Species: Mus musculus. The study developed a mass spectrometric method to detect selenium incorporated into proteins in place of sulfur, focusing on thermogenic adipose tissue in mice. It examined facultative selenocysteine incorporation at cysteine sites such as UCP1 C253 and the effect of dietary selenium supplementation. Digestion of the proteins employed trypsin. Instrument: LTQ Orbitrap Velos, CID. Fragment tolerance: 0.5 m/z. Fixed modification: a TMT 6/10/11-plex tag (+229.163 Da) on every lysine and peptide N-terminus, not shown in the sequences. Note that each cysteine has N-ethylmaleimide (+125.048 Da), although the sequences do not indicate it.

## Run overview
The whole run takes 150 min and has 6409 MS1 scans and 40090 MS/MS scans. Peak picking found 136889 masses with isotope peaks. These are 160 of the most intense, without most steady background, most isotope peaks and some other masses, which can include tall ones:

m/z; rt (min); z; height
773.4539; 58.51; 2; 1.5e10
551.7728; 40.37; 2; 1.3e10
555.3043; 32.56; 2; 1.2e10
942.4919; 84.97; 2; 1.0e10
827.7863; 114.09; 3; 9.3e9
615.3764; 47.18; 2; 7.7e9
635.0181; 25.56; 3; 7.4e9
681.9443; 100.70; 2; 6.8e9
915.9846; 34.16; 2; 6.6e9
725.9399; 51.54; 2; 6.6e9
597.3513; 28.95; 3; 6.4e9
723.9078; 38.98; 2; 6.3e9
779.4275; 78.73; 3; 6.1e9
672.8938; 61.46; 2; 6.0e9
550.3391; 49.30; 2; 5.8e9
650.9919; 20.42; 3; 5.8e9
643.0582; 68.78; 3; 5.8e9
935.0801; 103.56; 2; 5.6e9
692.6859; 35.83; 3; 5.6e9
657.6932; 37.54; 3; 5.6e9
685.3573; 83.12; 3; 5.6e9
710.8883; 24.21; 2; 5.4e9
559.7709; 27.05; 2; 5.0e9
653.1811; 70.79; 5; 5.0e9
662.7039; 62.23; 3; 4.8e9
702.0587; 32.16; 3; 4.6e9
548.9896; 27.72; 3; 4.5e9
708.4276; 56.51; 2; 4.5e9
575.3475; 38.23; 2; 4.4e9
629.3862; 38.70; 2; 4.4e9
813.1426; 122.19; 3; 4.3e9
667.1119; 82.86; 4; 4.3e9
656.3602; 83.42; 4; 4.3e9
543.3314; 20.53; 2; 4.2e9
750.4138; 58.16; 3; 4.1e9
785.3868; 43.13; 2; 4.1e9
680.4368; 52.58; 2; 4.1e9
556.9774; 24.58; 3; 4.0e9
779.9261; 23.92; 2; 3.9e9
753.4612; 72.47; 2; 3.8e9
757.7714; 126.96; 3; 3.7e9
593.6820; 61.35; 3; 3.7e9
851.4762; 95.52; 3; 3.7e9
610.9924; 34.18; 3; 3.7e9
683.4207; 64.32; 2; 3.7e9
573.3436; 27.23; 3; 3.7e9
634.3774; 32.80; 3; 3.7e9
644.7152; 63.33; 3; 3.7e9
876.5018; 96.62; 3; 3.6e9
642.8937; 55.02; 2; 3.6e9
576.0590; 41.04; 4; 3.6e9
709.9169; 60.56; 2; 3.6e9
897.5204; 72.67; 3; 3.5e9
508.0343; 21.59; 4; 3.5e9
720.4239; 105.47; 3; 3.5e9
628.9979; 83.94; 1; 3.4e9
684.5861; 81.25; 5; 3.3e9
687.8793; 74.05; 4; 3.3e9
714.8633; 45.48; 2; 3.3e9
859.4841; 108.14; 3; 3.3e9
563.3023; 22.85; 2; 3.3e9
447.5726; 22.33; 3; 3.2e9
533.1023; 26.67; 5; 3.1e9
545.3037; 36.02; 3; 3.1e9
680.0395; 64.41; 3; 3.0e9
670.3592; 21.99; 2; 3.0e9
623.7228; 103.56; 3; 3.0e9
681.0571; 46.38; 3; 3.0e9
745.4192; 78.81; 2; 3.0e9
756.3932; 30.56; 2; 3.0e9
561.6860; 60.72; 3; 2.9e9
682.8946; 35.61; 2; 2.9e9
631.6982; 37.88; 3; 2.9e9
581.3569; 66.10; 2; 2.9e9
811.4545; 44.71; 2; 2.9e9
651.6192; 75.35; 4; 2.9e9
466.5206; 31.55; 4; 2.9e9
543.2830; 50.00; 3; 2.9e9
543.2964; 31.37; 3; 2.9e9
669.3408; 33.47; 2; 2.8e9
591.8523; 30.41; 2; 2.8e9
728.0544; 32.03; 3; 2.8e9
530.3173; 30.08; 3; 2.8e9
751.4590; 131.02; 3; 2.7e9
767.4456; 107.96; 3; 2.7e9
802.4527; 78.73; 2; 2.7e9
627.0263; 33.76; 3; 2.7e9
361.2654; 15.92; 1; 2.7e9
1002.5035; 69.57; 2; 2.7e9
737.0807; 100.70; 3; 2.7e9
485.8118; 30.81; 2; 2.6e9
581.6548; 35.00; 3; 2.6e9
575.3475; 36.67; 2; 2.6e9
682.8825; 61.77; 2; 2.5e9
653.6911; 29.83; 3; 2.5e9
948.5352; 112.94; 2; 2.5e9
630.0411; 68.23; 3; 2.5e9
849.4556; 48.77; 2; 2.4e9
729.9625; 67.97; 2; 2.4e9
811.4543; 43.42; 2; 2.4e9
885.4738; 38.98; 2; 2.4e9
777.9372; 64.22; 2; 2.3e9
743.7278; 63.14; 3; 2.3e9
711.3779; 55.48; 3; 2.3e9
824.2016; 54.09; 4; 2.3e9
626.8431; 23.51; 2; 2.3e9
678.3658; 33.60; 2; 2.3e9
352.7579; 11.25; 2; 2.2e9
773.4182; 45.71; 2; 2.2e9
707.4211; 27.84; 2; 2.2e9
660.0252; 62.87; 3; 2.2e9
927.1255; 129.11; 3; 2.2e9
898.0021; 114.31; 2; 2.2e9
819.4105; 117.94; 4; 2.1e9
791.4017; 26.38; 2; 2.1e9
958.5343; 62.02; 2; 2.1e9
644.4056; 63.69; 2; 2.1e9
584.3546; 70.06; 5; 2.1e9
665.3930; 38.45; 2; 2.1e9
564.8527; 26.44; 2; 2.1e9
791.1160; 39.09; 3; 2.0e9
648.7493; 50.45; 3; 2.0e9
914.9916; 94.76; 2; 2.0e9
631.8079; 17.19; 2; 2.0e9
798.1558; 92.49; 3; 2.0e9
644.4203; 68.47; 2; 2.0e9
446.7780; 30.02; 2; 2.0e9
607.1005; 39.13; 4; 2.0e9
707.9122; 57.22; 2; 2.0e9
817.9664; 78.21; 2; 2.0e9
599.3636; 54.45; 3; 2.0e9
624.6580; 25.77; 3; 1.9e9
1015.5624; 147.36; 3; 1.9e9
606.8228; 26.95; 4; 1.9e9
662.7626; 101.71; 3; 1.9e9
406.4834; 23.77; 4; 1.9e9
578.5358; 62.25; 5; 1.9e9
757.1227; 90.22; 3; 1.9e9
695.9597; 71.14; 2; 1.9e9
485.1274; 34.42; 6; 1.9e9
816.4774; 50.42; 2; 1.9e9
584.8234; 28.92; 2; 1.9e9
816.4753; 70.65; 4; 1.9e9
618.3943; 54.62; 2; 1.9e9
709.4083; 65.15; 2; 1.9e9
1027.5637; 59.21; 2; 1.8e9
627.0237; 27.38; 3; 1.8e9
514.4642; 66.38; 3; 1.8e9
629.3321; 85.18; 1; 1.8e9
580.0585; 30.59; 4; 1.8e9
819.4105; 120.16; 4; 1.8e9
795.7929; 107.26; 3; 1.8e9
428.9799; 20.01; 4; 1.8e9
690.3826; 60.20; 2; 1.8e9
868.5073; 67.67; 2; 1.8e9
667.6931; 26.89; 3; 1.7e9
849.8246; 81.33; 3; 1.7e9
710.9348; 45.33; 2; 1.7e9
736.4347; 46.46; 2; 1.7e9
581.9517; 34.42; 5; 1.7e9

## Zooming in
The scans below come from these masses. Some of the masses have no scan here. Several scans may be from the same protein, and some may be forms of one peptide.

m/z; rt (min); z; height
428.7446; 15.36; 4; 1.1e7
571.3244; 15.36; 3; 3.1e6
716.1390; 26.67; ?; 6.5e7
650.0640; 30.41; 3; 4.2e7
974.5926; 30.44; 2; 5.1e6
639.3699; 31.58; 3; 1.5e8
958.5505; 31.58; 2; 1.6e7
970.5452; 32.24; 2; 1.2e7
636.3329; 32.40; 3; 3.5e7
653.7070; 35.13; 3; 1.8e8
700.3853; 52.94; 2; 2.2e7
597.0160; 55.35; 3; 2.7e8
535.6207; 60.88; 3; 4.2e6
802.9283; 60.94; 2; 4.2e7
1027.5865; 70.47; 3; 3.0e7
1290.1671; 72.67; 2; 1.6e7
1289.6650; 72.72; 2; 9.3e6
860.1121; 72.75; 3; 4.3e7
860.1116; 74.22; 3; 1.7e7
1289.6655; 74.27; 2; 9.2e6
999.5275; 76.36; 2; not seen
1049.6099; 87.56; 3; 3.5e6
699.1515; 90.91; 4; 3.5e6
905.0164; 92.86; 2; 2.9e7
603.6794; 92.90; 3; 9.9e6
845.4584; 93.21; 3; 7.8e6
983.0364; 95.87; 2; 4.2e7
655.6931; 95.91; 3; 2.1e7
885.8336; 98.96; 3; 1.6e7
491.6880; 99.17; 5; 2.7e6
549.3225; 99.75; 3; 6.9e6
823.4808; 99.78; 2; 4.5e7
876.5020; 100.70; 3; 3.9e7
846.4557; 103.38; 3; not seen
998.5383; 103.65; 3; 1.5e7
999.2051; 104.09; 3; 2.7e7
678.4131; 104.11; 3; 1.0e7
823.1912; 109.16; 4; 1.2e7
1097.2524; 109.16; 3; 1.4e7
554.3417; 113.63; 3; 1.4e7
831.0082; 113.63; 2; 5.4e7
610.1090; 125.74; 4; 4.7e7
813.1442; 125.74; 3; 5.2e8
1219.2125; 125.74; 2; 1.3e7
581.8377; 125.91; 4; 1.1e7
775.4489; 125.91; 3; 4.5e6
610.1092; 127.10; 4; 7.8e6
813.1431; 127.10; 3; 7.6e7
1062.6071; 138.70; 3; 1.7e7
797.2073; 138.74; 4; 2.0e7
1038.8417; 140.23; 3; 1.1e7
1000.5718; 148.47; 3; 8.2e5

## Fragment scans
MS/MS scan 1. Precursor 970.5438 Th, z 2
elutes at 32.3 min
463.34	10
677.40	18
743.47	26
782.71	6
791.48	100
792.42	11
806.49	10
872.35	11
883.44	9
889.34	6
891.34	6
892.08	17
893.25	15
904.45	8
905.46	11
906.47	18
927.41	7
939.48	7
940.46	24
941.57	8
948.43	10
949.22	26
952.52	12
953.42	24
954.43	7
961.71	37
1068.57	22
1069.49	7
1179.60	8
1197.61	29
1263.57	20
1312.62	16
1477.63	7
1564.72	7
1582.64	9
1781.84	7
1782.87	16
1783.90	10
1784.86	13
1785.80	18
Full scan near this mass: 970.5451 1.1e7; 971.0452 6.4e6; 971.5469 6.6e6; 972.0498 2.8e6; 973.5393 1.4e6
Match: EIRDEYVETLSK
Assignment confidence: 99%
From: Vacuolar protein sorting-associated protein 52 homolog (Vps52, Q8C754)
Peak labels: 463.34 y2, 677.40 y4, 743.47 b4, 791.48 y11^2, 806.49 y5, 872.35 b5, 905.46 y6, 961.71 p-H2O^2, 1068.57 y7, 1069.49 y7+i, 1179.60 y8-H2O, 1197.61 y8, 1263.57 b8, 1312.62 y9, 1477.63 b10, 1564.72 b11

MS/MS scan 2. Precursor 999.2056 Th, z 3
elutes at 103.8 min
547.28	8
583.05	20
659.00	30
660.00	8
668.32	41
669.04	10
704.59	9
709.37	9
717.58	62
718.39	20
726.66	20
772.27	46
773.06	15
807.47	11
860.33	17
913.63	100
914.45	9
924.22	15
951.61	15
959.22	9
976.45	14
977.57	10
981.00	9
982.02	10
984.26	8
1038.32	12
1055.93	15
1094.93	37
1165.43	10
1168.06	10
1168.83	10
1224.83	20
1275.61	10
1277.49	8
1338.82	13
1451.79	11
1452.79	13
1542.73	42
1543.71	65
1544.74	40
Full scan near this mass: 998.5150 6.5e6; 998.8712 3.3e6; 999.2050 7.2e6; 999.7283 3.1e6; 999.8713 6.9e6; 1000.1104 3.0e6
Match: HLVTGQNAN[Deamidated]STVPAVQNLLFLCGSR as its M+1 isotope
Assignment confidence: 35%
Also possible: HLVTGQN[Deamidated]ANSTVPAVQNLLFLCGSR as its M+1 isotope - 35%; HLVTGQNANSTVPAVQNLLFLCGSR as its M+2 isotope - 5%; HLVTGQ[Deamidated]NANSTVPAVQNLLFLCGSR as its M+1 isotope - 5%
From: Glutamine amidotransferase-like class 1 domain-containing protein 1 (Gatd1, Q8BFQ8)
Peak labels (top candidate): 547.28 y4, 772.27 y13^2, 807.47 y6, 860.33 b15^2, 951.61 a7, 1038.32 b18^2, 1094.93 b19^2, 1165.43 b9, 1168.06 b20^2, 1224.83 b21^2, 1275.61 y10, 1338.82 b22^2, 1452.79 b12, 1542.73 y13

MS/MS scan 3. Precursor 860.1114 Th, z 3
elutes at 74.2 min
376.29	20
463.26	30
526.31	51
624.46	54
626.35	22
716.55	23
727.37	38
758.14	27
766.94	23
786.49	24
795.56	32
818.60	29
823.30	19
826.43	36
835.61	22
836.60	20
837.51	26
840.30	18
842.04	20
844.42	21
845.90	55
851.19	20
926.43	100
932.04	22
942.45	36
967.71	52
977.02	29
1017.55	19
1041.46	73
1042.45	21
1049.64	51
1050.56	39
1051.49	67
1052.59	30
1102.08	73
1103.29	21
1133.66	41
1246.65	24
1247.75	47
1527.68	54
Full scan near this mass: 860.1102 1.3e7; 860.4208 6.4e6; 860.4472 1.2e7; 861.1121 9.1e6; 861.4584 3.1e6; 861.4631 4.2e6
Match: GENLEAVVCEEPQVTYSK
Assignment confidence: 90%
From: CD99 antigen-like protein 2 (Cd99l2, Q8BIF0)
Peak labels: 376.29 y1, 463.26 y2, 526.31 y7^2, 626.35 y3, 727.37 y4, 826.43 y5, 926.43 b14^2, 942.45 b7, 977.02 b15^2, 1041.46 b8, 1042.45 b8+i, 1049.64 b16-H2O^2, 1051.49 y7, 1052.59 y7+i, 1102.08 b17^2, 1527.68 b11

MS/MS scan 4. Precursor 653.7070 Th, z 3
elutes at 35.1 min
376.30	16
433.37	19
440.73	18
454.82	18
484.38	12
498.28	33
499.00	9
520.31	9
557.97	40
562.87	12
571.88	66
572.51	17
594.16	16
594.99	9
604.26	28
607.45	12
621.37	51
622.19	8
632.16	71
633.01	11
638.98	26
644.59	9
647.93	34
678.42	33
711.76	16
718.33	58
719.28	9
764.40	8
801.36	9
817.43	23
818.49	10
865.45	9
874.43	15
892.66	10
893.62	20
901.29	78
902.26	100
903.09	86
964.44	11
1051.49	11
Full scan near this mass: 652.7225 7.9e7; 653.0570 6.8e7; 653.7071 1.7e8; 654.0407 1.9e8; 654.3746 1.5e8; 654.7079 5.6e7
Match: KTGYSFVNCK
Assignment confidence: 99%
From: Elongation factor Ts, mitochondrial (Tsfm, Q9CZR8)
Peak labels: 376.30 y1, 454.82 b4^2, 498.28 b5^2, 562.87 b6-H2O^2, 571.88 b6^2, 604.26 y2, 621.37 b7^2, 647.93 p-H2O^3, 678.42 b8^2, 718.33 y3, 719.28 y3+i, 817.43 y4, 818.49 y4+i, 964.44 y5, 1051.49 y6

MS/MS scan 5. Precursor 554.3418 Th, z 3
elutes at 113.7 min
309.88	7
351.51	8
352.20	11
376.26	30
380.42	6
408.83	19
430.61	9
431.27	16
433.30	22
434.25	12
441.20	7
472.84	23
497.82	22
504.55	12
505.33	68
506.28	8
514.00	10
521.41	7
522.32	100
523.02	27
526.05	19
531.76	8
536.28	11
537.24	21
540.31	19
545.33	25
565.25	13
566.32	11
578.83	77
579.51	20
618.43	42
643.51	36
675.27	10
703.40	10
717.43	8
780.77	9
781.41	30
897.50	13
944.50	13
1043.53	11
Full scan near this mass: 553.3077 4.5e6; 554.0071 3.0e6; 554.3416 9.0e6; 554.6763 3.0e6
Match: WSSLLQVIEK
Assignment confidence: 99%
From: E3 ubiquitin-protein ligase listerin (Ltn1, Q6A009)
Peak labels: 309.88 y3^2, 376.26 y1, 408.83 b5^2, 472.84 b6^2, 505.33 y2, 506.28 y2+i, 522.32 b7^2, 536.28 y7^2, 578.83 b8^2, 618.43 y3, 643.51 b9^2, 703.40 b4, 717.43 y4, 944.50 b6, 1043.53 b7

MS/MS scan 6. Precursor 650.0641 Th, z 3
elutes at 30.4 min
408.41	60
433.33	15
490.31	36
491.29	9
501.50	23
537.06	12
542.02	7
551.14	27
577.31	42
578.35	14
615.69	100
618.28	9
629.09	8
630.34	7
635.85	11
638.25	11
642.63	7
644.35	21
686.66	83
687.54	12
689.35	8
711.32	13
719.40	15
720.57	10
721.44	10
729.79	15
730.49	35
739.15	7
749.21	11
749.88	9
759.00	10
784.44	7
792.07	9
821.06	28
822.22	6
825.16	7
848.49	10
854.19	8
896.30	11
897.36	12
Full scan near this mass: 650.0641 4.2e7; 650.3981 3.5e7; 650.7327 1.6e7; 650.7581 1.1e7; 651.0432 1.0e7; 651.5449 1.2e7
Match: KIDVSVEAASGGK
Assignment confidence: 99%
From: Dihydrolipoyl dehydrogenase, mitochondrial (Dld, O08749)
Peak labels: 408.41 b3^2, 433.33 y2, 490.31 y3, 491.29 y3+i, 501.50 b5^2, 542.02 b6-H2O^2, 551.14 b6^2, 577.31 y4, 578.35 y4+i, 615.69 b7^2, 630.34 y5-H2O, 644.35 p-H2O^3, 686.66 b9^2, 719.40 y6, 729.79 b10^2, 848.49 y7

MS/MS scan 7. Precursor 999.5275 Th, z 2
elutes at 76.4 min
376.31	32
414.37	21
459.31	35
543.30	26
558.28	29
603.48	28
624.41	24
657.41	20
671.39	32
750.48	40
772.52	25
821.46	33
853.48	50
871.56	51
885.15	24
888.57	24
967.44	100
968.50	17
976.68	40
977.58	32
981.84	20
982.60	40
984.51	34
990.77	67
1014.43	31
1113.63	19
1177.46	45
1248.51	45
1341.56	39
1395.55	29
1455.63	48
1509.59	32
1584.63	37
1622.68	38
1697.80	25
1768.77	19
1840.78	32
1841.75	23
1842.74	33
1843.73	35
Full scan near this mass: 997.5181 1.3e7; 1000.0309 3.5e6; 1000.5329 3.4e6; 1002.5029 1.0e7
Match: AIENCEYAFNLK
Assignment confidence: 99%
From: Mothers against decapentaplegic homolog 2 (Smad2, Q62432)
Peak labels: 376.31 y1, 414.37 b2, 543.30 b3, 603.48 y3, 657.41 b4, 671.39 y8^2, 750.48 y4, 821.46 y5, 967.44 y6-NH3, 968.50 y6-NH3+i, 984.51 y6, 990.77 p-H2O^2, 1014.43 b6, 1113.63 y7, 1177.46 b7, 1248.51 b8, 1341.56 y8, 1395.55 b9, 1455.63 y9, 1509.59 b10, 1584.63 y10, 1622.68 b11, 1697.80 y11

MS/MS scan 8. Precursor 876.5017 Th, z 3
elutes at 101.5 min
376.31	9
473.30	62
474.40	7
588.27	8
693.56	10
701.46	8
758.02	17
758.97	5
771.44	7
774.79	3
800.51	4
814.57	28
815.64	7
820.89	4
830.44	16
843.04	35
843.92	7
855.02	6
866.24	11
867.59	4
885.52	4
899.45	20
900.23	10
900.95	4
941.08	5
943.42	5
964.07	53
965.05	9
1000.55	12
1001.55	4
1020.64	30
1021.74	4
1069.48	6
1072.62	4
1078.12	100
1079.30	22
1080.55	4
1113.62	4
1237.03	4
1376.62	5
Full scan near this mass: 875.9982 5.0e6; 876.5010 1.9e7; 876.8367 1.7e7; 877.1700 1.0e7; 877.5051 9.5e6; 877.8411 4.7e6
Match: RPFTQNLGLEELGIELDPK
Assignment confidence: 99%
From: Dihydrolipoyl dehydrogenase, mitochondrial (Dld, O08749)
Peak labels: 376.31 y1, 473.30 y2, 474.40 y2+i, 588.27 y3, 693.56 b10^2, 701.46 y4, 758.02 b11^2, 771.44 y12^2, 814.57 b12^2, 830.44 y5, 843.04 b13^2, 899.45 b14^2, 943.42 y6, 964.07 b15^2, 1000.55 y7, 1001.55 y7+i, 1020.64 b16^2, 1078.12 b17^2, 1113.62 y8

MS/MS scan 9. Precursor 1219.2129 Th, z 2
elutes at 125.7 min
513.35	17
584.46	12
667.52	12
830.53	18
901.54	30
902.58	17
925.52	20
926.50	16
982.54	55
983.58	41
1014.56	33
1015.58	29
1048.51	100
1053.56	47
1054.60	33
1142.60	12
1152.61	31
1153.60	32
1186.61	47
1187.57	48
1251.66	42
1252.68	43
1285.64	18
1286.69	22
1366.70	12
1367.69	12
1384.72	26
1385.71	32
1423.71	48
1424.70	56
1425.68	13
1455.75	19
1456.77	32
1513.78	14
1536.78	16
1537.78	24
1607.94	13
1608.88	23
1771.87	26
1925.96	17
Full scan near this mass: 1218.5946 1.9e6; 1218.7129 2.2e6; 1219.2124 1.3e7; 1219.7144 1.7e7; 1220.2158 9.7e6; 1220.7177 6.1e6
Match: IPNIYAIGDVVAGPMLAHK
Assignment confidence: 99%
From: Dihydrolipoyl dehydrogenase, mitochondrial (Dld, O08749)
Peak labels: 513.35 y2, 584.46 y3, 667.52 b4, 830.53 b5, 901.54 b6, 902.58 b6+i, 925.52 y6, 982.54 y7, 983.58 y7+i, 1014.56 b7, 1048.51 y18^2, 1053.56 y8, 1054.60 y8+i, 1152.61 y9, 1186.61 b9, 1251.66 y10, 1285.64 b10, 1366.70 y11, 1367.69 b11-NH3, 1384.72 b11, 1423.71 y12, 1455.75 b12, 1536.78 y13, 1607.94 y14

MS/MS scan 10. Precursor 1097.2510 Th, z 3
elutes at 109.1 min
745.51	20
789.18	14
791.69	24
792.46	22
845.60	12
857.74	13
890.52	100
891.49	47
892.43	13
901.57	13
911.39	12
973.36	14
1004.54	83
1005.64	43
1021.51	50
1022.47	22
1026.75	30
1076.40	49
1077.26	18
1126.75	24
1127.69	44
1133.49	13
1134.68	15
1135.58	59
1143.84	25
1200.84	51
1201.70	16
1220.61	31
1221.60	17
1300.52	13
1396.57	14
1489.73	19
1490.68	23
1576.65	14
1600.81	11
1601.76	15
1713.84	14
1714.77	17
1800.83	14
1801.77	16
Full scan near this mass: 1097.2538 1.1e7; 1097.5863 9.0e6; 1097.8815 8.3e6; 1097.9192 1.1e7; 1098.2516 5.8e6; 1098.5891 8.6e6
Match: LADYVVPGCQTVLSPTASEPDTTLTK
Assignment confidence: 90%
From: HECT domain E3 ubiquitin protein ligase 4 (Hectd4, E9Q2E4)
Peak labels: 745.51 y12^2, 789.18 y13^2, 792.46 y5, 845.60 y14^2, 857.74 b13^2, 890.52 b6, 891.49 b6+i, 1004.54 y7, 1005.64 y7+i, 1026.75 b17-H2O^2, 1133.49 y8, 1134.68 b19-H2O^2, 1200.84 y20^2, 1220.61 y9, 1221.60 y9+i, 1300.52 b22^2, 1489.73 y12, 1576.65 y13, 1600.81 b12, 1713.84 b13, 1714.77 b13+i, 1800.83 b14, 1801.77 b14+i

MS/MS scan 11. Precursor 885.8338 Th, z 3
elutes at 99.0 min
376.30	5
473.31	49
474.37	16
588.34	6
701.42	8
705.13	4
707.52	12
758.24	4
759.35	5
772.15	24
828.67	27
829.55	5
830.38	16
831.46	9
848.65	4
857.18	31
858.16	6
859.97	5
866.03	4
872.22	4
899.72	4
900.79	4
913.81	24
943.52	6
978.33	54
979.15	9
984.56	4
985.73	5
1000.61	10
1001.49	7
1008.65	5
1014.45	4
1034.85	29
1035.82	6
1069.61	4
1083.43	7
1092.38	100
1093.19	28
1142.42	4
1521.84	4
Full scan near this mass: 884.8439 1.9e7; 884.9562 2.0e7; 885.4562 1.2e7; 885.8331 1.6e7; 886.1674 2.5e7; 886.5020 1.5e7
Compared with scan 8, this peptide measures about 28.00 Da heavier. Shared peaks include scan 8's y1, y2, y3, y4, y5, y6 and y7. Shifted by that mass, divided by the ion's charge: that scan's b10^2 to 707.52, b11^2 to 772.15, b12^2 to 828.67, b13^2 to 857.18, b14^2 to 913.81.
Match: RPFT[Formyl]QNLGLEELGIELDPK
Assignment confidence: 80%
From: Dihydrolipoyl dehydrogenase, mitochondrial (Dld, O08749), if the peptide is right
Peak labels: 376.30 y1, 473.31 y2, 474.37 y2+i, 588.34 y3, 701.42 y4, 707.52 b10^2, 759.35 b4, 772.15 b11^2, 828.67 b12^2, 830.38 y5, 831.46 y5+i, 857.18 b13^2, 913.81 b14^2, 943.52 y6, 978.33 b15^2, 984.56 b6-NH3, 1000.61 y7, 1034.85 b16^2, 1092.38 b17^2

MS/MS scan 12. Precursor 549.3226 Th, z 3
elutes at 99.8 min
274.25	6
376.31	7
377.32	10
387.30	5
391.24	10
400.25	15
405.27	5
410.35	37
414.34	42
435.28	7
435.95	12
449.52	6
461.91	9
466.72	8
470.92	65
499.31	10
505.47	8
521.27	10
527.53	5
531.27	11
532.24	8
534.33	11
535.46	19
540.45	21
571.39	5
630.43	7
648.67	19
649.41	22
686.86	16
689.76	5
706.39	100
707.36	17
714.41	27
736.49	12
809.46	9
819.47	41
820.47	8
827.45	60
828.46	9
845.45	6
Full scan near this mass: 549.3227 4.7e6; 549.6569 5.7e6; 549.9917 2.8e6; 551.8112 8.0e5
Match: IAQN[Deamidated]GILGDFIVR
Assignment confidence: 85%
Also possible: IAQ[Deamidated]NGILGDFIVR - 5%
From: Inter-alpha-trypsin inhibitor heavy chain H5 (Itih5, Q8BJD1)
Peak labels (top candidate): 274.25 y2, 387.30 y3, 405.27 b6-H2O^2, 410.35 y7^2, 414.34 b6^2 or b2, 461.91 b7-H2O^2, 466.72 y8^2, 470.92 b7^2, 499.31 b8^2, 534.33 y4, 630.43 b10^2, 649.41 y5, 686.86 b11^2, 706.39 y6, 707.36 y6+i, 714.41 b5, 736.49 b12^2, 809.46 b6-H2O, 819.47 y7, 820.47 y7+i, 827.45 b6, 828.46 b6+i

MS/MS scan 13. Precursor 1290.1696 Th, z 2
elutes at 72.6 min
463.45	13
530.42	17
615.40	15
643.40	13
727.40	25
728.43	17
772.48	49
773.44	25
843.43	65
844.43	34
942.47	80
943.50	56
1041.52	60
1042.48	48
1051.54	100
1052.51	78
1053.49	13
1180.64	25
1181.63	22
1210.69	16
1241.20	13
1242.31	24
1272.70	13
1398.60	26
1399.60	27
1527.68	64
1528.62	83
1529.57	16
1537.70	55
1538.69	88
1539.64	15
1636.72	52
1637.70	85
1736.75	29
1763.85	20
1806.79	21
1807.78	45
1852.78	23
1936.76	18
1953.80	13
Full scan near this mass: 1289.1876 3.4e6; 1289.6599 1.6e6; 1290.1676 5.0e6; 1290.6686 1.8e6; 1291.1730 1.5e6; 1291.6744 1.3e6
Match: GENLEAVVCEEPQVTYSK as its M+1 isotope
Assignment confidence: 85%
Also possible: GENLEAVVCEEPQ[Deamidated]VTYSK - 10%
From: CD99 antigen-like protein 2 (Cd99l2, Q8BIF0)
Peak labels (top candidate): 463.45 y2, 530.42 b3, 615.40 a4, 643.40 b4, 727.40 y4, 772.48 b5, 773.44 b5+i, 843.43 b6, 844.43 b6+i, 942.47 b7, 943.50 b7+i, 1041.52 b8, 1042.48 b8+i, 1051.54 y7, 1052.51 y7+i, 1180.64 y8, 1181.63 y8+i, 1398.60 b10, 1399.60 b10+i, 1527.68 b11, 1537.70 y10, 1636.72 y11, 1806.79 y13

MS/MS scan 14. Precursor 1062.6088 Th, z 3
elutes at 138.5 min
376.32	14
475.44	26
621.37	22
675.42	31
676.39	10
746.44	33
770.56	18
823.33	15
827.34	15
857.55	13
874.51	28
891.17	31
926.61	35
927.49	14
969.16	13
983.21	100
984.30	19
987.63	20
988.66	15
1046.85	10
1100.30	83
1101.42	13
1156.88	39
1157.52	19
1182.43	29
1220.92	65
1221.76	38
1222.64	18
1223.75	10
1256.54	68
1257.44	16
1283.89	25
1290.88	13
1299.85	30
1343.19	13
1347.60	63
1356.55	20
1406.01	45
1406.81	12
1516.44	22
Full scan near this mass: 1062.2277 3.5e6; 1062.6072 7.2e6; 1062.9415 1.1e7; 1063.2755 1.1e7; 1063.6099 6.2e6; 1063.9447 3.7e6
Match: YLDSDTEKELQALYALQASIVK
Assignment confidence: 99%
From: Eukaryotic translation initiation factor 4 gamma 3 (Eif4g3, Q80XI3)
Peak labels: 376.32 y1, 475.44 y2, 621.37 b3, 675.42 y4, 676.39 y4+i, 746.44 y5, 770.56 b9^2, 823.33 b5, 857.55 y6-NH3, 874.51 y6, 891.17 b11^2, 926.61 b12^2, 983.21 b13^2, 987.63 y7, 988.66 y7+i, 1100.30 b15^2, 1156.88 b16^2, 1182.43 y17^2, 1220.92 b17^2, 1221.76 y9, 1222.64 y9+i, 1256.54 b18^2, 1290.88 b19-H2O^2, 1299.85 b19^2, 1356.55 b20^2, 1406.01 b21^2 or y11

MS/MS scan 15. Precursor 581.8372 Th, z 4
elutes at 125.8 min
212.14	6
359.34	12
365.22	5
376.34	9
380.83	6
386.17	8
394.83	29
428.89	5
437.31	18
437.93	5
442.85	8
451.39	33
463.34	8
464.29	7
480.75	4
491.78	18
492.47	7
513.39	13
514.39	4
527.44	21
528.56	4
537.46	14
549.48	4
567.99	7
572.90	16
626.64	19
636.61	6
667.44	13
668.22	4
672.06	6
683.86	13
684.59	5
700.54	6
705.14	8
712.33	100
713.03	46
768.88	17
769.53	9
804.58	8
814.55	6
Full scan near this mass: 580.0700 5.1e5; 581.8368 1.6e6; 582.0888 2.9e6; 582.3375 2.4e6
Match: PNIYAIGDVVAGPMLAHK
Assignment confidence: 99%
From: Dihydrolipoyl dehydrogenase, mitochondrial (Dld, O08749)
Peak labels: 359.34 y1-NH3 or b4^2, 376.34 y1, 394.83 b5^2, 451.39 b6^2, 463.34 y6^2, 491.78 y7^2, 513.39 y2, 514.39 y2+i, 527.44 y8^2, 537.46 b8^2 or b3-NH3, 626.64 y10^2, 636.61 b10^2, 672.06 b11^2, 683.86 y11^2, 712.33 y12^2, 768.88 y13^2, 804.58 y14^2, 814.55 b14^2

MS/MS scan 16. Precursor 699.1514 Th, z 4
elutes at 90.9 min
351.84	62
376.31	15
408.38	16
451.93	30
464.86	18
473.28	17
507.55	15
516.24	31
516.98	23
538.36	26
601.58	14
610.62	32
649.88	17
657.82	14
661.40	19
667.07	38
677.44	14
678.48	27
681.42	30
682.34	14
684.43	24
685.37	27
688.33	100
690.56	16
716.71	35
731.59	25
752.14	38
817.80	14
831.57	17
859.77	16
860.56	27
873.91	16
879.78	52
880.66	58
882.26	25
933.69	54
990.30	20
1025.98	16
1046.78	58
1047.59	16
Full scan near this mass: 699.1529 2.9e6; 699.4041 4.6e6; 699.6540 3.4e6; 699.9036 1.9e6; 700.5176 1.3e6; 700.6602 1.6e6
Match: KDLLFGSIVAMEEPTRPIYR
Assignment confidence: 99%
From: Chondroitin sulfate proteoglycan 4 (Cspg4, Q8VHY0)
Peak labels: 351.84 b2^2, 408.38 b3^2, 451.93 y7^2, 464.86 b4^2, 516.24 y8^2, 538.36 b5^2, 610.62 b7^2, 667.07 b8^2, 684.43 b2-H2O, 685.37 b2-NH3, 716.71 b9^2, 731.59 y12^2, 752.14 b10^2, 817.80 b11^2, 831.57 y14^2, 859.77 y15^2, 882.26 b12^2, 933.69 y16^2, 990.30 y17^2, 1046.78 y18^2

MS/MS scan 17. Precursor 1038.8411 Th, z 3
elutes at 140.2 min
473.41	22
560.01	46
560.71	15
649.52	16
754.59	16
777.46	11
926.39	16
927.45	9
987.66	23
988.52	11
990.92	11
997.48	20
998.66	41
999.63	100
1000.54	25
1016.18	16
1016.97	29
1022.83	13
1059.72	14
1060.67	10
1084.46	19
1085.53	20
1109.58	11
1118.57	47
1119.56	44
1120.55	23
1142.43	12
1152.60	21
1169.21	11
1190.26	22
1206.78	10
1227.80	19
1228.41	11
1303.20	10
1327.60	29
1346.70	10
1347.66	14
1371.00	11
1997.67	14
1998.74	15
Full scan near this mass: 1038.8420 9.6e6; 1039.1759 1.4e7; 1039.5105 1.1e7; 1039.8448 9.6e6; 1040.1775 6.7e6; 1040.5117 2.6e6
Match: YMSMLAASGPTWDQCPPFQWSK
Assignment confidence: 90%
From: Putative phospholipase B-like 2 (Plbd2, Q3TCN2)
Peak labels: 560.01 y7^2, 649.52 y3, 754.59 b12-H2O^2, 777.46 y4, 926.39 b6, 927.45 b6+i, 987.66 y13^2, 997.48 b7, 998.66 b15^2, 1016.18 y14^2, 1059.72 y15^2, 1084.46 b8, 1118.57 y7, 1346.70 y8

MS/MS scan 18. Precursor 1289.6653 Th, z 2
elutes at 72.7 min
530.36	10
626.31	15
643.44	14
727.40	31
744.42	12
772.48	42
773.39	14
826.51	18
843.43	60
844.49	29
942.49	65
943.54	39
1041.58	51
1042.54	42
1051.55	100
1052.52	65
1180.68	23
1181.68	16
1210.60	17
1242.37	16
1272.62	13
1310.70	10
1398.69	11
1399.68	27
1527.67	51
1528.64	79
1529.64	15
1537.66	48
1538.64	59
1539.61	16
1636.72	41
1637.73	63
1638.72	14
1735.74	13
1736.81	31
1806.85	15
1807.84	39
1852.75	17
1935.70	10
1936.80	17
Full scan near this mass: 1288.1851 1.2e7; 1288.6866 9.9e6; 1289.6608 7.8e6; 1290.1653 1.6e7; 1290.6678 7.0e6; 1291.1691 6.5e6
The same neutral mass as scan 3, at another charge, but 2 min earlier. Shared peaks include scan 3's b7, b8, b11, y4, y5 and y7.
Match: GENLEAVVCEEPQVTYSK
Assignment confidence: 99%
From: CD99 antigen-like protein 2 (Cd99l2, Q8BIF0)
Peak labels: 530.36 b3, 626.31 y3 or b4-NH3, 643.44 b4, 727.40 y4, 744.42 a5, 772.48 b5, 773.39 b5+i, 826.51 y5, 843.43 b6, 844.49 b6+i, 942.49 b7, 943.54 b7+i, 1041.58 b8, 1042.54 b8+i, 1051.55 y7, 1052.52 y7+i, 1180.68 y8, 1181.68 y8+i, 1398.69 b10, 1527.67 b11, 1537.66 y10, 1636.72 y11, 1735.74 b13-NH3 or y12, 1806.85 y13

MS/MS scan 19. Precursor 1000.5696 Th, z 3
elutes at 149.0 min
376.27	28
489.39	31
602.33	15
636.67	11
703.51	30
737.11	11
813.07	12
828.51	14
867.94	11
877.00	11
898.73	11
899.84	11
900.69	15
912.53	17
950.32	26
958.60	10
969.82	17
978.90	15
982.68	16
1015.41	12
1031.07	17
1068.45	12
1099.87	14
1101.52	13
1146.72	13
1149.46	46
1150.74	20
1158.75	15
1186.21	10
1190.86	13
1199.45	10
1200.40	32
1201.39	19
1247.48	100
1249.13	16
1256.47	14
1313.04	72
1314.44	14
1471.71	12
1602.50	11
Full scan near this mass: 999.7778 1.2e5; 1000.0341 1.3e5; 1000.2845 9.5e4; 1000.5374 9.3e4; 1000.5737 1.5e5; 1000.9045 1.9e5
Match: VNTSSALANISLALEQGCAVTLLK
Assignment confidence: 90%
From: Ras GTPase-activating-like protein IQGAP1 (Iqgap1, Q9JKF1)
Peak labels: 376.27 y1, 489.39 y2, 602.33 y3, 703.51 y4, 900.69 y14^2, 912.53 b16-H2O^2, 950.32 b17^2, 1099.87 b19^2, 1101.52 y7, 1149.46 b20^2, 1158.75 y8, 1190.86 b21-H2O^2, 1199.45 b21^2, 1247.48 b22-H2O^2, 1256.47 b22^2, 1313.04 b23^2, 1471.71 b13

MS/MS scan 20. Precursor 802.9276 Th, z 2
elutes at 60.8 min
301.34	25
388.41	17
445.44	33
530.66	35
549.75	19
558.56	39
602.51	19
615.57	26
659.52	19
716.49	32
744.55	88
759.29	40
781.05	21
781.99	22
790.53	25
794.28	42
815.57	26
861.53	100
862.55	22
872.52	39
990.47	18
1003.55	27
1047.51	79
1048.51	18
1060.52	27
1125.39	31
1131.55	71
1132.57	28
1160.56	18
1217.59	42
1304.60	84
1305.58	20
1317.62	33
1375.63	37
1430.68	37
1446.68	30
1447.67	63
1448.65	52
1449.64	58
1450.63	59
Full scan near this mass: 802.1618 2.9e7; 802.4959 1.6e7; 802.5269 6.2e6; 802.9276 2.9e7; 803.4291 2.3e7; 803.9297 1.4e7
Match: ASGLGEAGMGAWLR
Assignment confidence: 99%
From: Phosphatidylinositol 3,4,5-trisphosphate 5-phosphatase 2 (Inppl1, Q6P549)
Peak labels: 301.34 b1, 388.41 b2, 445.44 b3, 602.51 y5, 615.57 b5, 744.55 b6, 790.53 y7, 794.28 p-H2O^2, 815.57 b7, 861.53 y8, 862.55 y8+i, 872.52 b8, 990.47 y9, 1003.55 b9, 1047.51 y10, 1048.51 y10+i, 1060.52 b10, 1131.55 b11, 1132.57 b11+i, 1160.56 y11, 1217.59 y12, 1304.60 y13, 1305.58 y13+i, 1317.62 b12, 1430.68 b13

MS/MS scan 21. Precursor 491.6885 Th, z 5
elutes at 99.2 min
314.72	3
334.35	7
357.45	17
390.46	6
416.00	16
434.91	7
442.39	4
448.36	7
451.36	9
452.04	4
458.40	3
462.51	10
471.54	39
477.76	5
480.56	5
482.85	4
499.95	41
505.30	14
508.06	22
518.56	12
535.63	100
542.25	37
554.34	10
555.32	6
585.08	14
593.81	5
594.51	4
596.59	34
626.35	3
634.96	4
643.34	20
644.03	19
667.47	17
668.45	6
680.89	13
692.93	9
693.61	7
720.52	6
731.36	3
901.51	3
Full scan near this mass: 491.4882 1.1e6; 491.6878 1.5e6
Match: IPNIYAIGDVVAGPM[Oxidation]LAHK as its M+1 isotope
Assignment confidence: 90%
Also possible: IPNIYAIGDVVAGP[Oxidation]MLAHK as its M+1 isotope - 10%
From: Dihydrolipoyl dehydrogenase, mitochondrial (Dld, O08749)
Peak labels (top candidate): 416.00 b5^2, 451.36 b6^2, 471.54 y6^2, 499.95 y7^2, 508.06 b7^2, 518.56 y13^3, 535.63 y8^2, 542.25 y14^3, 554.34 b3, 585.08 y9^2 or b9-H2O^2, 593.81 b9^2, 596.59 y15^3, 643.34 b10^2, 667.47 b4, 668.45 b4+i, 692.93 b11^2, 720.52 y12^2, 901.51 b6

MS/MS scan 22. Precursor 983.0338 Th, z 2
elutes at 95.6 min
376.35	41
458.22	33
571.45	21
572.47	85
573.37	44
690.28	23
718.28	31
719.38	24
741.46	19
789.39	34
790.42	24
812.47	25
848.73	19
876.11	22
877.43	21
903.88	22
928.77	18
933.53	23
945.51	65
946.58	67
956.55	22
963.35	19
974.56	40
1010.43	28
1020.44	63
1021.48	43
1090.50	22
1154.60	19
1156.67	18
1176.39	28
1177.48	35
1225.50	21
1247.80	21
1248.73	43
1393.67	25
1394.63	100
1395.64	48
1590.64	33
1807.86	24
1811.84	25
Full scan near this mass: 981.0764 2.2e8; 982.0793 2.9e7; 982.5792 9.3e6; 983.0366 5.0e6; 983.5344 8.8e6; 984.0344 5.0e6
Match: CLFASGSPFEPVK
Assignment confidence: 99%
From: NAD-dependent malic enzyme, mitochondrial (Me2, Q99KE1)
Peak labels: 376.35 y1, 458.22 b1, 571.45 b2, 572.47 y3, 690.28 a3, 718.28 b3, 789.39 b4, 933.53 b6, 945.51 y6, 1020.44 b7, 1021.48 b7+i, 1176.39 y9, 1247.80 y10, 1393.67 b10, 1394.63 y11, 1395.64 y11+i

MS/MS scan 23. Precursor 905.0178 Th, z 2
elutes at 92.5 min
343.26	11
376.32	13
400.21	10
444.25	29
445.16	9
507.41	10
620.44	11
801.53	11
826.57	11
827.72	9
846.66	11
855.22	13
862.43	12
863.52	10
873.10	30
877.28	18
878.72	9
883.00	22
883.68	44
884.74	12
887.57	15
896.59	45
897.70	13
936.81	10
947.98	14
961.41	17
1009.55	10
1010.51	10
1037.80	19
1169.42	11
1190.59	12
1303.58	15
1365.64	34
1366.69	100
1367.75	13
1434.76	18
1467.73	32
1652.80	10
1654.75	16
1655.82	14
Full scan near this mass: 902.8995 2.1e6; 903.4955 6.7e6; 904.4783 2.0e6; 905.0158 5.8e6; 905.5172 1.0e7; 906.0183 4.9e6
Match: LTPQMFNQLMK
Assignment confidence: 99%
From: Eukaryotic translation initiation factor 4 gamma 3 (Eif4g3, Q80XI3)
Peak labels: 343.26 b1, 376.32 y1, 444.25 b2, 445.16 b2+i, 507.41 y2, 620.44 y3, 862.43 y5, 1009.55 y6, 1365.64 y9

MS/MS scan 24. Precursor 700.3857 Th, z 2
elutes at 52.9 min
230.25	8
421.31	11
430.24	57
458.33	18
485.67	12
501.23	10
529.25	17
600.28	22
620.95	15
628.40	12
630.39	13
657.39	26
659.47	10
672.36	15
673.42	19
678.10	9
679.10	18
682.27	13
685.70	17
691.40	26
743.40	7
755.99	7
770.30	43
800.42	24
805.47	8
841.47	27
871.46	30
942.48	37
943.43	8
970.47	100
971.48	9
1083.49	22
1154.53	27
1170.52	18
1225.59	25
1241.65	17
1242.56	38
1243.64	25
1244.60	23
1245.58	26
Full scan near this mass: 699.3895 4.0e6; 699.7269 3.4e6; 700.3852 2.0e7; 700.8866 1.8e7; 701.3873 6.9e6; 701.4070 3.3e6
Match: CAAGLAELAAR
Assignment confidence: 99%
From: COP9 signalosome complex subunit 1 (Gps1, Q99LD4)
Peak labels: 430.24 y4 or a1, 458.33 b1, 501.23 a2, 529.25 b2, 600.28 b3, 630.39 y6, 657.39 b4, 691.40 p-H2O^2, 743.40 y7, 770.30 b5, 800.42 y8, 841.47 b6, 871.46 y9, 942.48 y10, 943.43 y10+i, 970.47 b7, 971.48 b7+i, 1083.49 b8, 1154.53 b9, 1225.59 b10

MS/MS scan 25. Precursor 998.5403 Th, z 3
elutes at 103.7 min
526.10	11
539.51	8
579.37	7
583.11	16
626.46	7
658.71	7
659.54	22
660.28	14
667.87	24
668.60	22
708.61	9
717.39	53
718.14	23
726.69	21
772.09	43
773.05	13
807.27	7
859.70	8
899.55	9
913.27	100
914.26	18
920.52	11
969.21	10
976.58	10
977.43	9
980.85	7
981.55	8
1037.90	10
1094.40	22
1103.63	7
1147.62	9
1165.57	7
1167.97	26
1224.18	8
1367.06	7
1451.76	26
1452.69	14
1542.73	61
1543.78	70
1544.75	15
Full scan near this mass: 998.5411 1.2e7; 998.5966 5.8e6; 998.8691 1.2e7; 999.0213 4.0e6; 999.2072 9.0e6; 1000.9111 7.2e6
Match: HLVTGQNANSTVPAVQNLLFLCGSR
Assignment confidence: 99%
From: Glutamine amidotransferase-like class 1 domain-containing protein 1 (Gatd1, Q8BFQ8)
Peak labels: 526.10 b8^2, 579.37 b3, 583.11 b9^2, 626.46 b10^2, 660.28 y5, 717.39 b12-H2O^2, 726.69 b12^2, 772.09 y13^2, 807.27 y6, 920.52 y7, 980.85 b17^2, 1037.90 b18^2, 1094.40 b19^2, 1147.62 y9, 1167.97 b20^2, 1224.18 b21^2, 1367.06 b23^2, 1451.76 b12, 1452.69 b12+i, 1542.73 y13, 1543.78 y13+i

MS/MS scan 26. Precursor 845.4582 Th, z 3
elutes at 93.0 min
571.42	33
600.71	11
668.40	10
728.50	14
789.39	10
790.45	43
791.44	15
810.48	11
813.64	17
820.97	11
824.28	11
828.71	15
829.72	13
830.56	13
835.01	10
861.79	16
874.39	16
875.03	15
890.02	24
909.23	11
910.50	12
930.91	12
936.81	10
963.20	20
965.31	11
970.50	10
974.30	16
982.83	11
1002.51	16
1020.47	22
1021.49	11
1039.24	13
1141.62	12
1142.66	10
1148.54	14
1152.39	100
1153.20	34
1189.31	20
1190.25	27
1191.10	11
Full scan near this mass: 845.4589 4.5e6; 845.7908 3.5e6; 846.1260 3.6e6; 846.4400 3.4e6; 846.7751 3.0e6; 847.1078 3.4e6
Against scan 22, the neutral mass is about 569.30 Da heavier. Recurring here: that scan's b4 and b7. Moved by the same mass: that scan's y3 to 1141.62 (y8 here).
Match: CLFASGSPFEPVKLQDGR
Assignment confidence: 99%
From: NAD-dependent malic enzyme, mitochondrial (Me2, Q99KE1)
Peak labels: 571.42 b2 or y8^2, 789.39 b4, 909.23 y15^2, 974.30 b13^2, 982.83 y16^2, 1002.51 b7-H2O, 1020.47 b7, 1021.49 b7+i, 1039.24 y17^2, 1141.62 y8, 1142.66 y8+i, 1152.39 b16^2

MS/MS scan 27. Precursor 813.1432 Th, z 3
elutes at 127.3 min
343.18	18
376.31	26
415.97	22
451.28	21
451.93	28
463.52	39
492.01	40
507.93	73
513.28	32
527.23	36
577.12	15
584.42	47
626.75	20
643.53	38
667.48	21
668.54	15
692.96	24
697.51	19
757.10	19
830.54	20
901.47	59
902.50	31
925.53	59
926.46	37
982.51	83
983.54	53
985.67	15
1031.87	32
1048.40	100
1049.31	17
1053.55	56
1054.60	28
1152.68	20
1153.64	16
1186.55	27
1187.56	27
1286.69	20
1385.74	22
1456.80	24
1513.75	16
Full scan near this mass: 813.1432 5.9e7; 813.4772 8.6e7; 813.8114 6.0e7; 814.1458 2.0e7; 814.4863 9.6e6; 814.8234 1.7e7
Same neutral mass as scan 9, at another charge, but 2 min later. Recurring here: scan 9's b9, y2, y3, y6, y7, y8, y9 and y18^2.
Match: IPNIYAIGDVVAGPMLAHK
Assignment confidence: 99%
From: Dihydrolipoyl dehydrogenase, mitochondrial (Dld, O08749)
Peak labels: 343.18 b1, 376.31 y1, 415.97 b5^2, 451.28 b6^2, 463.52 y6^2, 492.01 y7^2, 507.93 b7^2, 513.28 y2, 527.23 y8^2, 577.12 y9^2, 584.42 y3, 626.75 y10^2, 643.53 b10^2, 667.48 b4, 692.96 b11^2, 697.51 y4, 757.10 b13^2, 830.54 b5, 901.47 b6, 902.50 b6+i, 925.53 y6, 926.46 y6+i, 982.51 y7, 983.54 y7+i, 1031.87 b18^2, 1048.40 y18^2, 1053.55 y8, 1152.68 y9, 1153.64 y9+i, 1186.55 b9

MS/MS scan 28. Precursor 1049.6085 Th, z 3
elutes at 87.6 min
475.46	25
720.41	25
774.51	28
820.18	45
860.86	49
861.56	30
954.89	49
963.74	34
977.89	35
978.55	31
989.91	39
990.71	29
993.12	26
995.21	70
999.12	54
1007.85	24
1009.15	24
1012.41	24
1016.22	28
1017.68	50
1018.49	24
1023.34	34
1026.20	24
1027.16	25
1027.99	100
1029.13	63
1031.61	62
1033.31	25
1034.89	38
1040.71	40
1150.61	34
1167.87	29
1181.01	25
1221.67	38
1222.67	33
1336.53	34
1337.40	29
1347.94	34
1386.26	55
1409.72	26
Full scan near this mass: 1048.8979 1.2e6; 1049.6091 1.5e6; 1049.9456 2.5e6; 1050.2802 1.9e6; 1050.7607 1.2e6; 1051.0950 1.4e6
Match: WKPLQGVGNLSVSTATTSSALDVK
Assignment confidence: 99%
From: NK-tumor recognition protein (Nktr, P30415)
Peak labels: 475.46 y2, 720.41 b9^2, 774.51 y5, 820.18 b11^2, 861.56 y6, 963.74 b14^2, 989.91 y18^2, 999.12 b15^2, 1040.71 b16-H2O^2, 1150.61 y9, 1221.67 y10, 1336.53 b22^2, 1386.26 b23^2, 1409.72 y12

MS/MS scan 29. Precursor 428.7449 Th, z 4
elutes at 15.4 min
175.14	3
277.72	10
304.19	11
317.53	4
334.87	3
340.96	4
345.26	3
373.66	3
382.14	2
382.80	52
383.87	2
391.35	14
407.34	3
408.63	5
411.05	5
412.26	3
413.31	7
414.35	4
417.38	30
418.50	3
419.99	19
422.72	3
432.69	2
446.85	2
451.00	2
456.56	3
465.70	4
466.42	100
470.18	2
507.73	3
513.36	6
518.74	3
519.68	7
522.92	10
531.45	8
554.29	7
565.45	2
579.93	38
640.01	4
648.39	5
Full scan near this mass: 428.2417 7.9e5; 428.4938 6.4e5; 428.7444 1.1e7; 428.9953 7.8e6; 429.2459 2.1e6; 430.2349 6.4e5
Match: DGGKDLNHIER
Assignment confidence: 99%
From: Inter-alpha-trypsin inhibitor heavy chain H5 (Itih5, Q8BJD1)
Peak labels: 175.14 y1, 277.72 y4^2, 304.19 y2, 334.87 y5^2, 345.26 b1, 391.35 y6^2, 417.38 y3, 418.50 y3+i, 466.42 b5^2, 522.92 b6^2, 554.29 y4, 579.93 b7^2, 648.39 b8^2

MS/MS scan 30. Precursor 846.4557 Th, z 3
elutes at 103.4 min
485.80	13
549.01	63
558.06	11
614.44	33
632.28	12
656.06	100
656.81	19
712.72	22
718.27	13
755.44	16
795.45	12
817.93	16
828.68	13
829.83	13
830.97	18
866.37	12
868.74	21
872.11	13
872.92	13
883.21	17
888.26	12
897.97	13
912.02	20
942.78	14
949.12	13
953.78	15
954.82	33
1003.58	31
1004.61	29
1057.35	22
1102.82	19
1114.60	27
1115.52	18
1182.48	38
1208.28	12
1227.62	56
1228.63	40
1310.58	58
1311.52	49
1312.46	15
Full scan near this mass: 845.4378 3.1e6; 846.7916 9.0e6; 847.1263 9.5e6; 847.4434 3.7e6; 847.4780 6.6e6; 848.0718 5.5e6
Match: AIEVLQSSGLPVDGFYTQEVR
Assignment confidence: 90%
From: Cancer-related nucleoside-triphosphatase homolog (Ntpcr, Q9CQA9)
Peak labels: 614.44 b10^2, 632.28 y5, 656.06 y11^2, 712.72 b12^2 or y12^2, 755.44 b5, 795.45 y6, 866.37 b6-NH3, 872.11 b15^2, 953.78 b16^2, 1114.60 b9, 1115.52 b9+i, 1182.48 b20^2, 1227.62 b10, 1228.63 b10+i, 1310.58 y11, 1311.52 y11+i

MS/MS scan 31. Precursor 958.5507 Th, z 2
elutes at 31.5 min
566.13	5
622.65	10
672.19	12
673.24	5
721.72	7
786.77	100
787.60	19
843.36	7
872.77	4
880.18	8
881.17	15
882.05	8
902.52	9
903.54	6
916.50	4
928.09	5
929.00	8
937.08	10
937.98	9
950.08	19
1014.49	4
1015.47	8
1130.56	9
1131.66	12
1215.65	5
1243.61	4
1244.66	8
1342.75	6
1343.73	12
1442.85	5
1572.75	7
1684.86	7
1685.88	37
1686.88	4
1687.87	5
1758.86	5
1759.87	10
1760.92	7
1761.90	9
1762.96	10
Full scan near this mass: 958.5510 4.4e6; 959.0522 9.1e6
Match: DKAEVELVVQDGR
Assignment confidence: 99%
From: Vascular cell adhesion protein 1 (Q544V4)
Peak labels: 622.65 b7^2, 672.19 b8^2, 786.77 y12^2 or y7, 902.52 b4, 903.54 b4+i, 1014.49 y9, 1130.56 b6, 1215.65 a7, 1243.61 b7, 1342.75 b8, 1684.86 b11

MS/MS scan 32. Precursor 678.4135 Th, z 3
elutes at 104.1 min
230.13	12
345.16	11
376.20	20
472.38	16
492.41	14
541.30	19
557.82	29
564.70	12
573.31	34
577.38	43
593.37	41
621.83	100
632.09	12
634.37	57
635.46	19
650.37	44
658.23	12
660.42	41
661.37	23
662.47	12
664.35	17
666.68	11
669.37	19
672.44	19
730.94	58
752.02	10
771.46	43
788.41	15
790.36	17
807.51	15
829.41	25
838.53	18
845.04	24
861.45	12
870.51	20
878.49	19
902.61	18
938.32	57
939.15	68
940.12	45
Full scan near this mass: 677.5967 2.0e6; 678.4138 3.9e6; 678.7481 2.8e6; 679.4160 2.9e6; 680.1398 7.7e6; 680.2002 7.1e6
Match: DLDVVVVSVAGAFRK
Assignment confidence: 99%
From: Atlastin-3 (Atl3, Q91YH5)
Peak labels: 345.16 b1, 376.20 y1, 573.31 b3, 632.09 y10^2, 730.94 y12^2, 771.46 b5, 788.41 y13^2, 807.51 y5, 829.41 b14^2, 845.04 y14^2, 870.51 b6, 878.49 y6

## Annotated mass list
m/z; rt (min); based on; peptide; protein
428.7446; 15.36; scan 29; DGGKDLNHIER; Itih5
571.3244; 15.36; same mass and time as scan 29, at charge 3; DGGKDLNHIER; Itih5
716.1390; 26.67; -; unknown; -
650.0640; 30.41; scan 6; KIDVSVEAASGGK; Dld
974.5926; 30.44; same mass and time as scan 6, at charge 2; KIDVSVEAASGGK; Dld
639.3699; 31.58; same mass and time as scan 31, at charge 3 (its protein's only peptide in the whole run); DKAEVELVVQDGR; Vascular cell adhesion protein 1 (Q544V4) (rests on one peptide)
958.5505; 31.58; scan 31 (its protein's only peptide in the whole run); DKAEVELVVQDGR; Vascular cell adhesion protein 1 (Q544V4) (rests on one peptide)
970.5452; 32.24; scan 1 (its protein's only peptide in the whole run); EIRDEYVETLSK; Vps52 (rests on one peptide)
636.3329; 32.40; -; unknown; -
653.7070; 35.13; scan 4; KTGYSFVNCK; Tsfm
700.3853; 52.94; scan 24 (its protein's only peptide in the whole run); CAAGLAELAAR; Gps1 (rests on one peptide)
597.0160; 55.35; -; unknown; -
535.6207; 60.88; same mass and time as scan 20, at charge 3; ASGLGEAGMGAWLR; Inppl1
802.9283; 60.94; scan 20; ASGLGEAGMGAWLR; Inppl1
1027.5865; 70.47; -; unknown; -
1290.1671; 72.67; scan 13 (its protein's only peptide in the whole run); GENLEAVVCEEPQVTYSK as its M+1 isotope; Cd99l2 (rests on one peptide)
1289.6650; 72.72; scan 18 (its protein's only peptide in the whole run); GENLEAVVCEEPQVTYSK; Cd99l2 (rests on one peptide)
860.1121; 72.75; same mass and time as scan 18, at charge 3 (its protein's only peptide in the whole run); GENLEAVVCEEPQVTYSK; Cd99l2 (rests on one peptide)
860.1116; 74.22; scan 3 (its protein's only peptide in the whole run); GENLEAVVCEEPQVTYSK; Cd99l2 (rests on one peptide)
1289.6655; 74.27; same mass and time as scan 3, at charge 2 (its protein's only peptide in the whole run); GENLEAVVCEEPQVTYSK; Cd99l2 (rests on one peptide)
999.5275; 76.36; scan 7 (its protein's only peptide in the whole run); AIENCEYAFNLK; Smad2 (rests on one peptide)
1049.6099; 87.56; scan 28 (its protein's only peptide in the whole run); WKPLQGVGNLSVSTATTSSALDVK; Nktr (rests on one peptide)
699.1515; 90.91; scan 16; KDLLFGSIVAMEEPTRPIYR; Cspg4
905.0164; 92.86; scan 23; LTPQMFNQLMK; Eif4g3
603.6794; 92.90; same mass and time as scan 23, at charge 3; LTPQMFNQLMK; Eif4g3
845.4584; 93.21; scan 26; CLFASGSPFEPVKLQDGR; Me2
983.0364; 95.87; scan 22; CLFASGSPFEPVK; Me2
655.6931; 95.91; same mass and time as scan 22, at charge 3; CLFASGSPFEPVK; Me2
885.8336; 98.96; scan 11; RPFT[Formyl]QNLGLEELGIELDPK (uncertain); Dld, if the peptide is right
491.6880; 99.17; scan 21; IPNIYAIGDVVAGPM[Oxidation]LAHK as its M+1 isotope (site uncertain); Dld
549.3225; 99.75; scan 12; IAQN[Deamidated]GILGDFIVR (site uncertain); Itih5
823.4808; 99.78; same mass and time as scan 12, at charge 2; IAQN[Deamidated]GILGDFIVR (site uncertain); Itih5
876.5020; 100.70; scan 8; RPFTQNLGLEELGIELDPK; Dld
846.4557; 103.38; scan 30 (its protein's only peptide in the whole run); AIEVLQSSGLPVDGFYTQEVR; Ntpcr (rests on one peptide)
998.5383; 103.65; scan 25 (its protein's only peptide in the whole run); HLVTGQNANSTVPAVQNLLFLCGSR; Gatd1 (rests on one peptide)
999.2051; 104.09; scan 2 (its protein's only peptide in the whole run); HLVTGQNAN[Deamidated]STVPAVQNLLFLCGSR as its M+1 isotope (uncertain); Gatd1 (rests on one peptide)
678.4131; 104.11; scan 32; DLDVVVVSVAGAFRK; Atl3
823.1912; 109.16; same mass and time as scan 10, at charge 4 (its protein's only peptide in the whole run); LADYVVPGCQTVLSPTASEPDTTLTK; Hectd4 (rests on one peptide)
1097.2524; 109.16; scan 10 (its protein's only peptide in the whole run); LADYVVPGCQTVLSPTASEPDTTLTK; Hectd4 (rests on one peptide)
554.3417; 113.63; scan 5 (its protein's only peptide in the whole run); WSSLLQVIEK; Ltn1 (rests on one peptide)
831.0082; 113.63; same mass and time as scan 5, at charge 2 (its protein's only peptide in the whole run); WSSLLQVIEK; Ltn1 (rests on one peptide)
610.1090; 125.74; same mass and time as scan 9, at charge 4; IPNIYAIGDVVAGPMLAHK; Dld
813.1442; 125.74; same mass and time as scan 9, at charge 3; IPNIYAIGDVVAGPMLAHK; Dld
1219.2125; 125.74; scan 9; IPNIYAIGDVVAGPMLAHK; Dld
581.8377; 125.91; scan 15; PNIYAIGDVVAGPMLAHK; Dld
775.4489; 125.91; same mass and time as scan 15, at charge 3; PNIYAIGDVVAGPMLAHK; Dld
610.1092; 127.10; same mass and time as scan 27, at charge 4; IPNIYAIGDVVAGPMLAHK; Dld
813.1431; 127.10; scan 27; IPNIYAIGDVVAGPMLAHK; Dld
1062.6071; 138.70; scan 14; YLDSDTEKELQALYALQASIVK; Eif4g3
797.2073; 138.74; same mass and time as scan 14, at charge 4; YLDSDTEKELQALYALQASIVK; Eif4g3
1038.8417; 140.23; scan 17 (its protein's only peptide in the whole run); YMSMLAASGPTWDQCPPFQWSK; Plbd2 (rests on one peptide)
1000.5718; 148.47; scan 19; VNTSSALANISLALEQGCAVTLLK; Iqgap1

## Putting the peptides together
- Scans 6, 8, 9, 15, 21 and 27: 4 peptides of Dihydrolipoyl dehydrogenase, mitochondrial (Dld, O08749). These scans cover residues 288-300, 316-334 and 347-365 of its 509 residues. Scan 11 may belong here too.
- Scans 12 and 29: 2 peptides of Inter-alpha-trypsin inhibitor heavy chain H5 (Itih5, Q8BJD1). These scans cover residues 249-261 and 565-575 of its 952 residues.
- Scans 14 and 23: 2 peptides of Eukaryotic translation initiation factor 4 gamma 3 (Eif4g3, Q80XI3). These scans cover residues 760-770 and 1493-1514 of its 1579 residues.
- Scans 22 and 26: 2 peptides of NAD-dependent malic enzyme, mitochondrial (Me2, Q99KE1). These scans cover residues 441-458 of its 589 residues.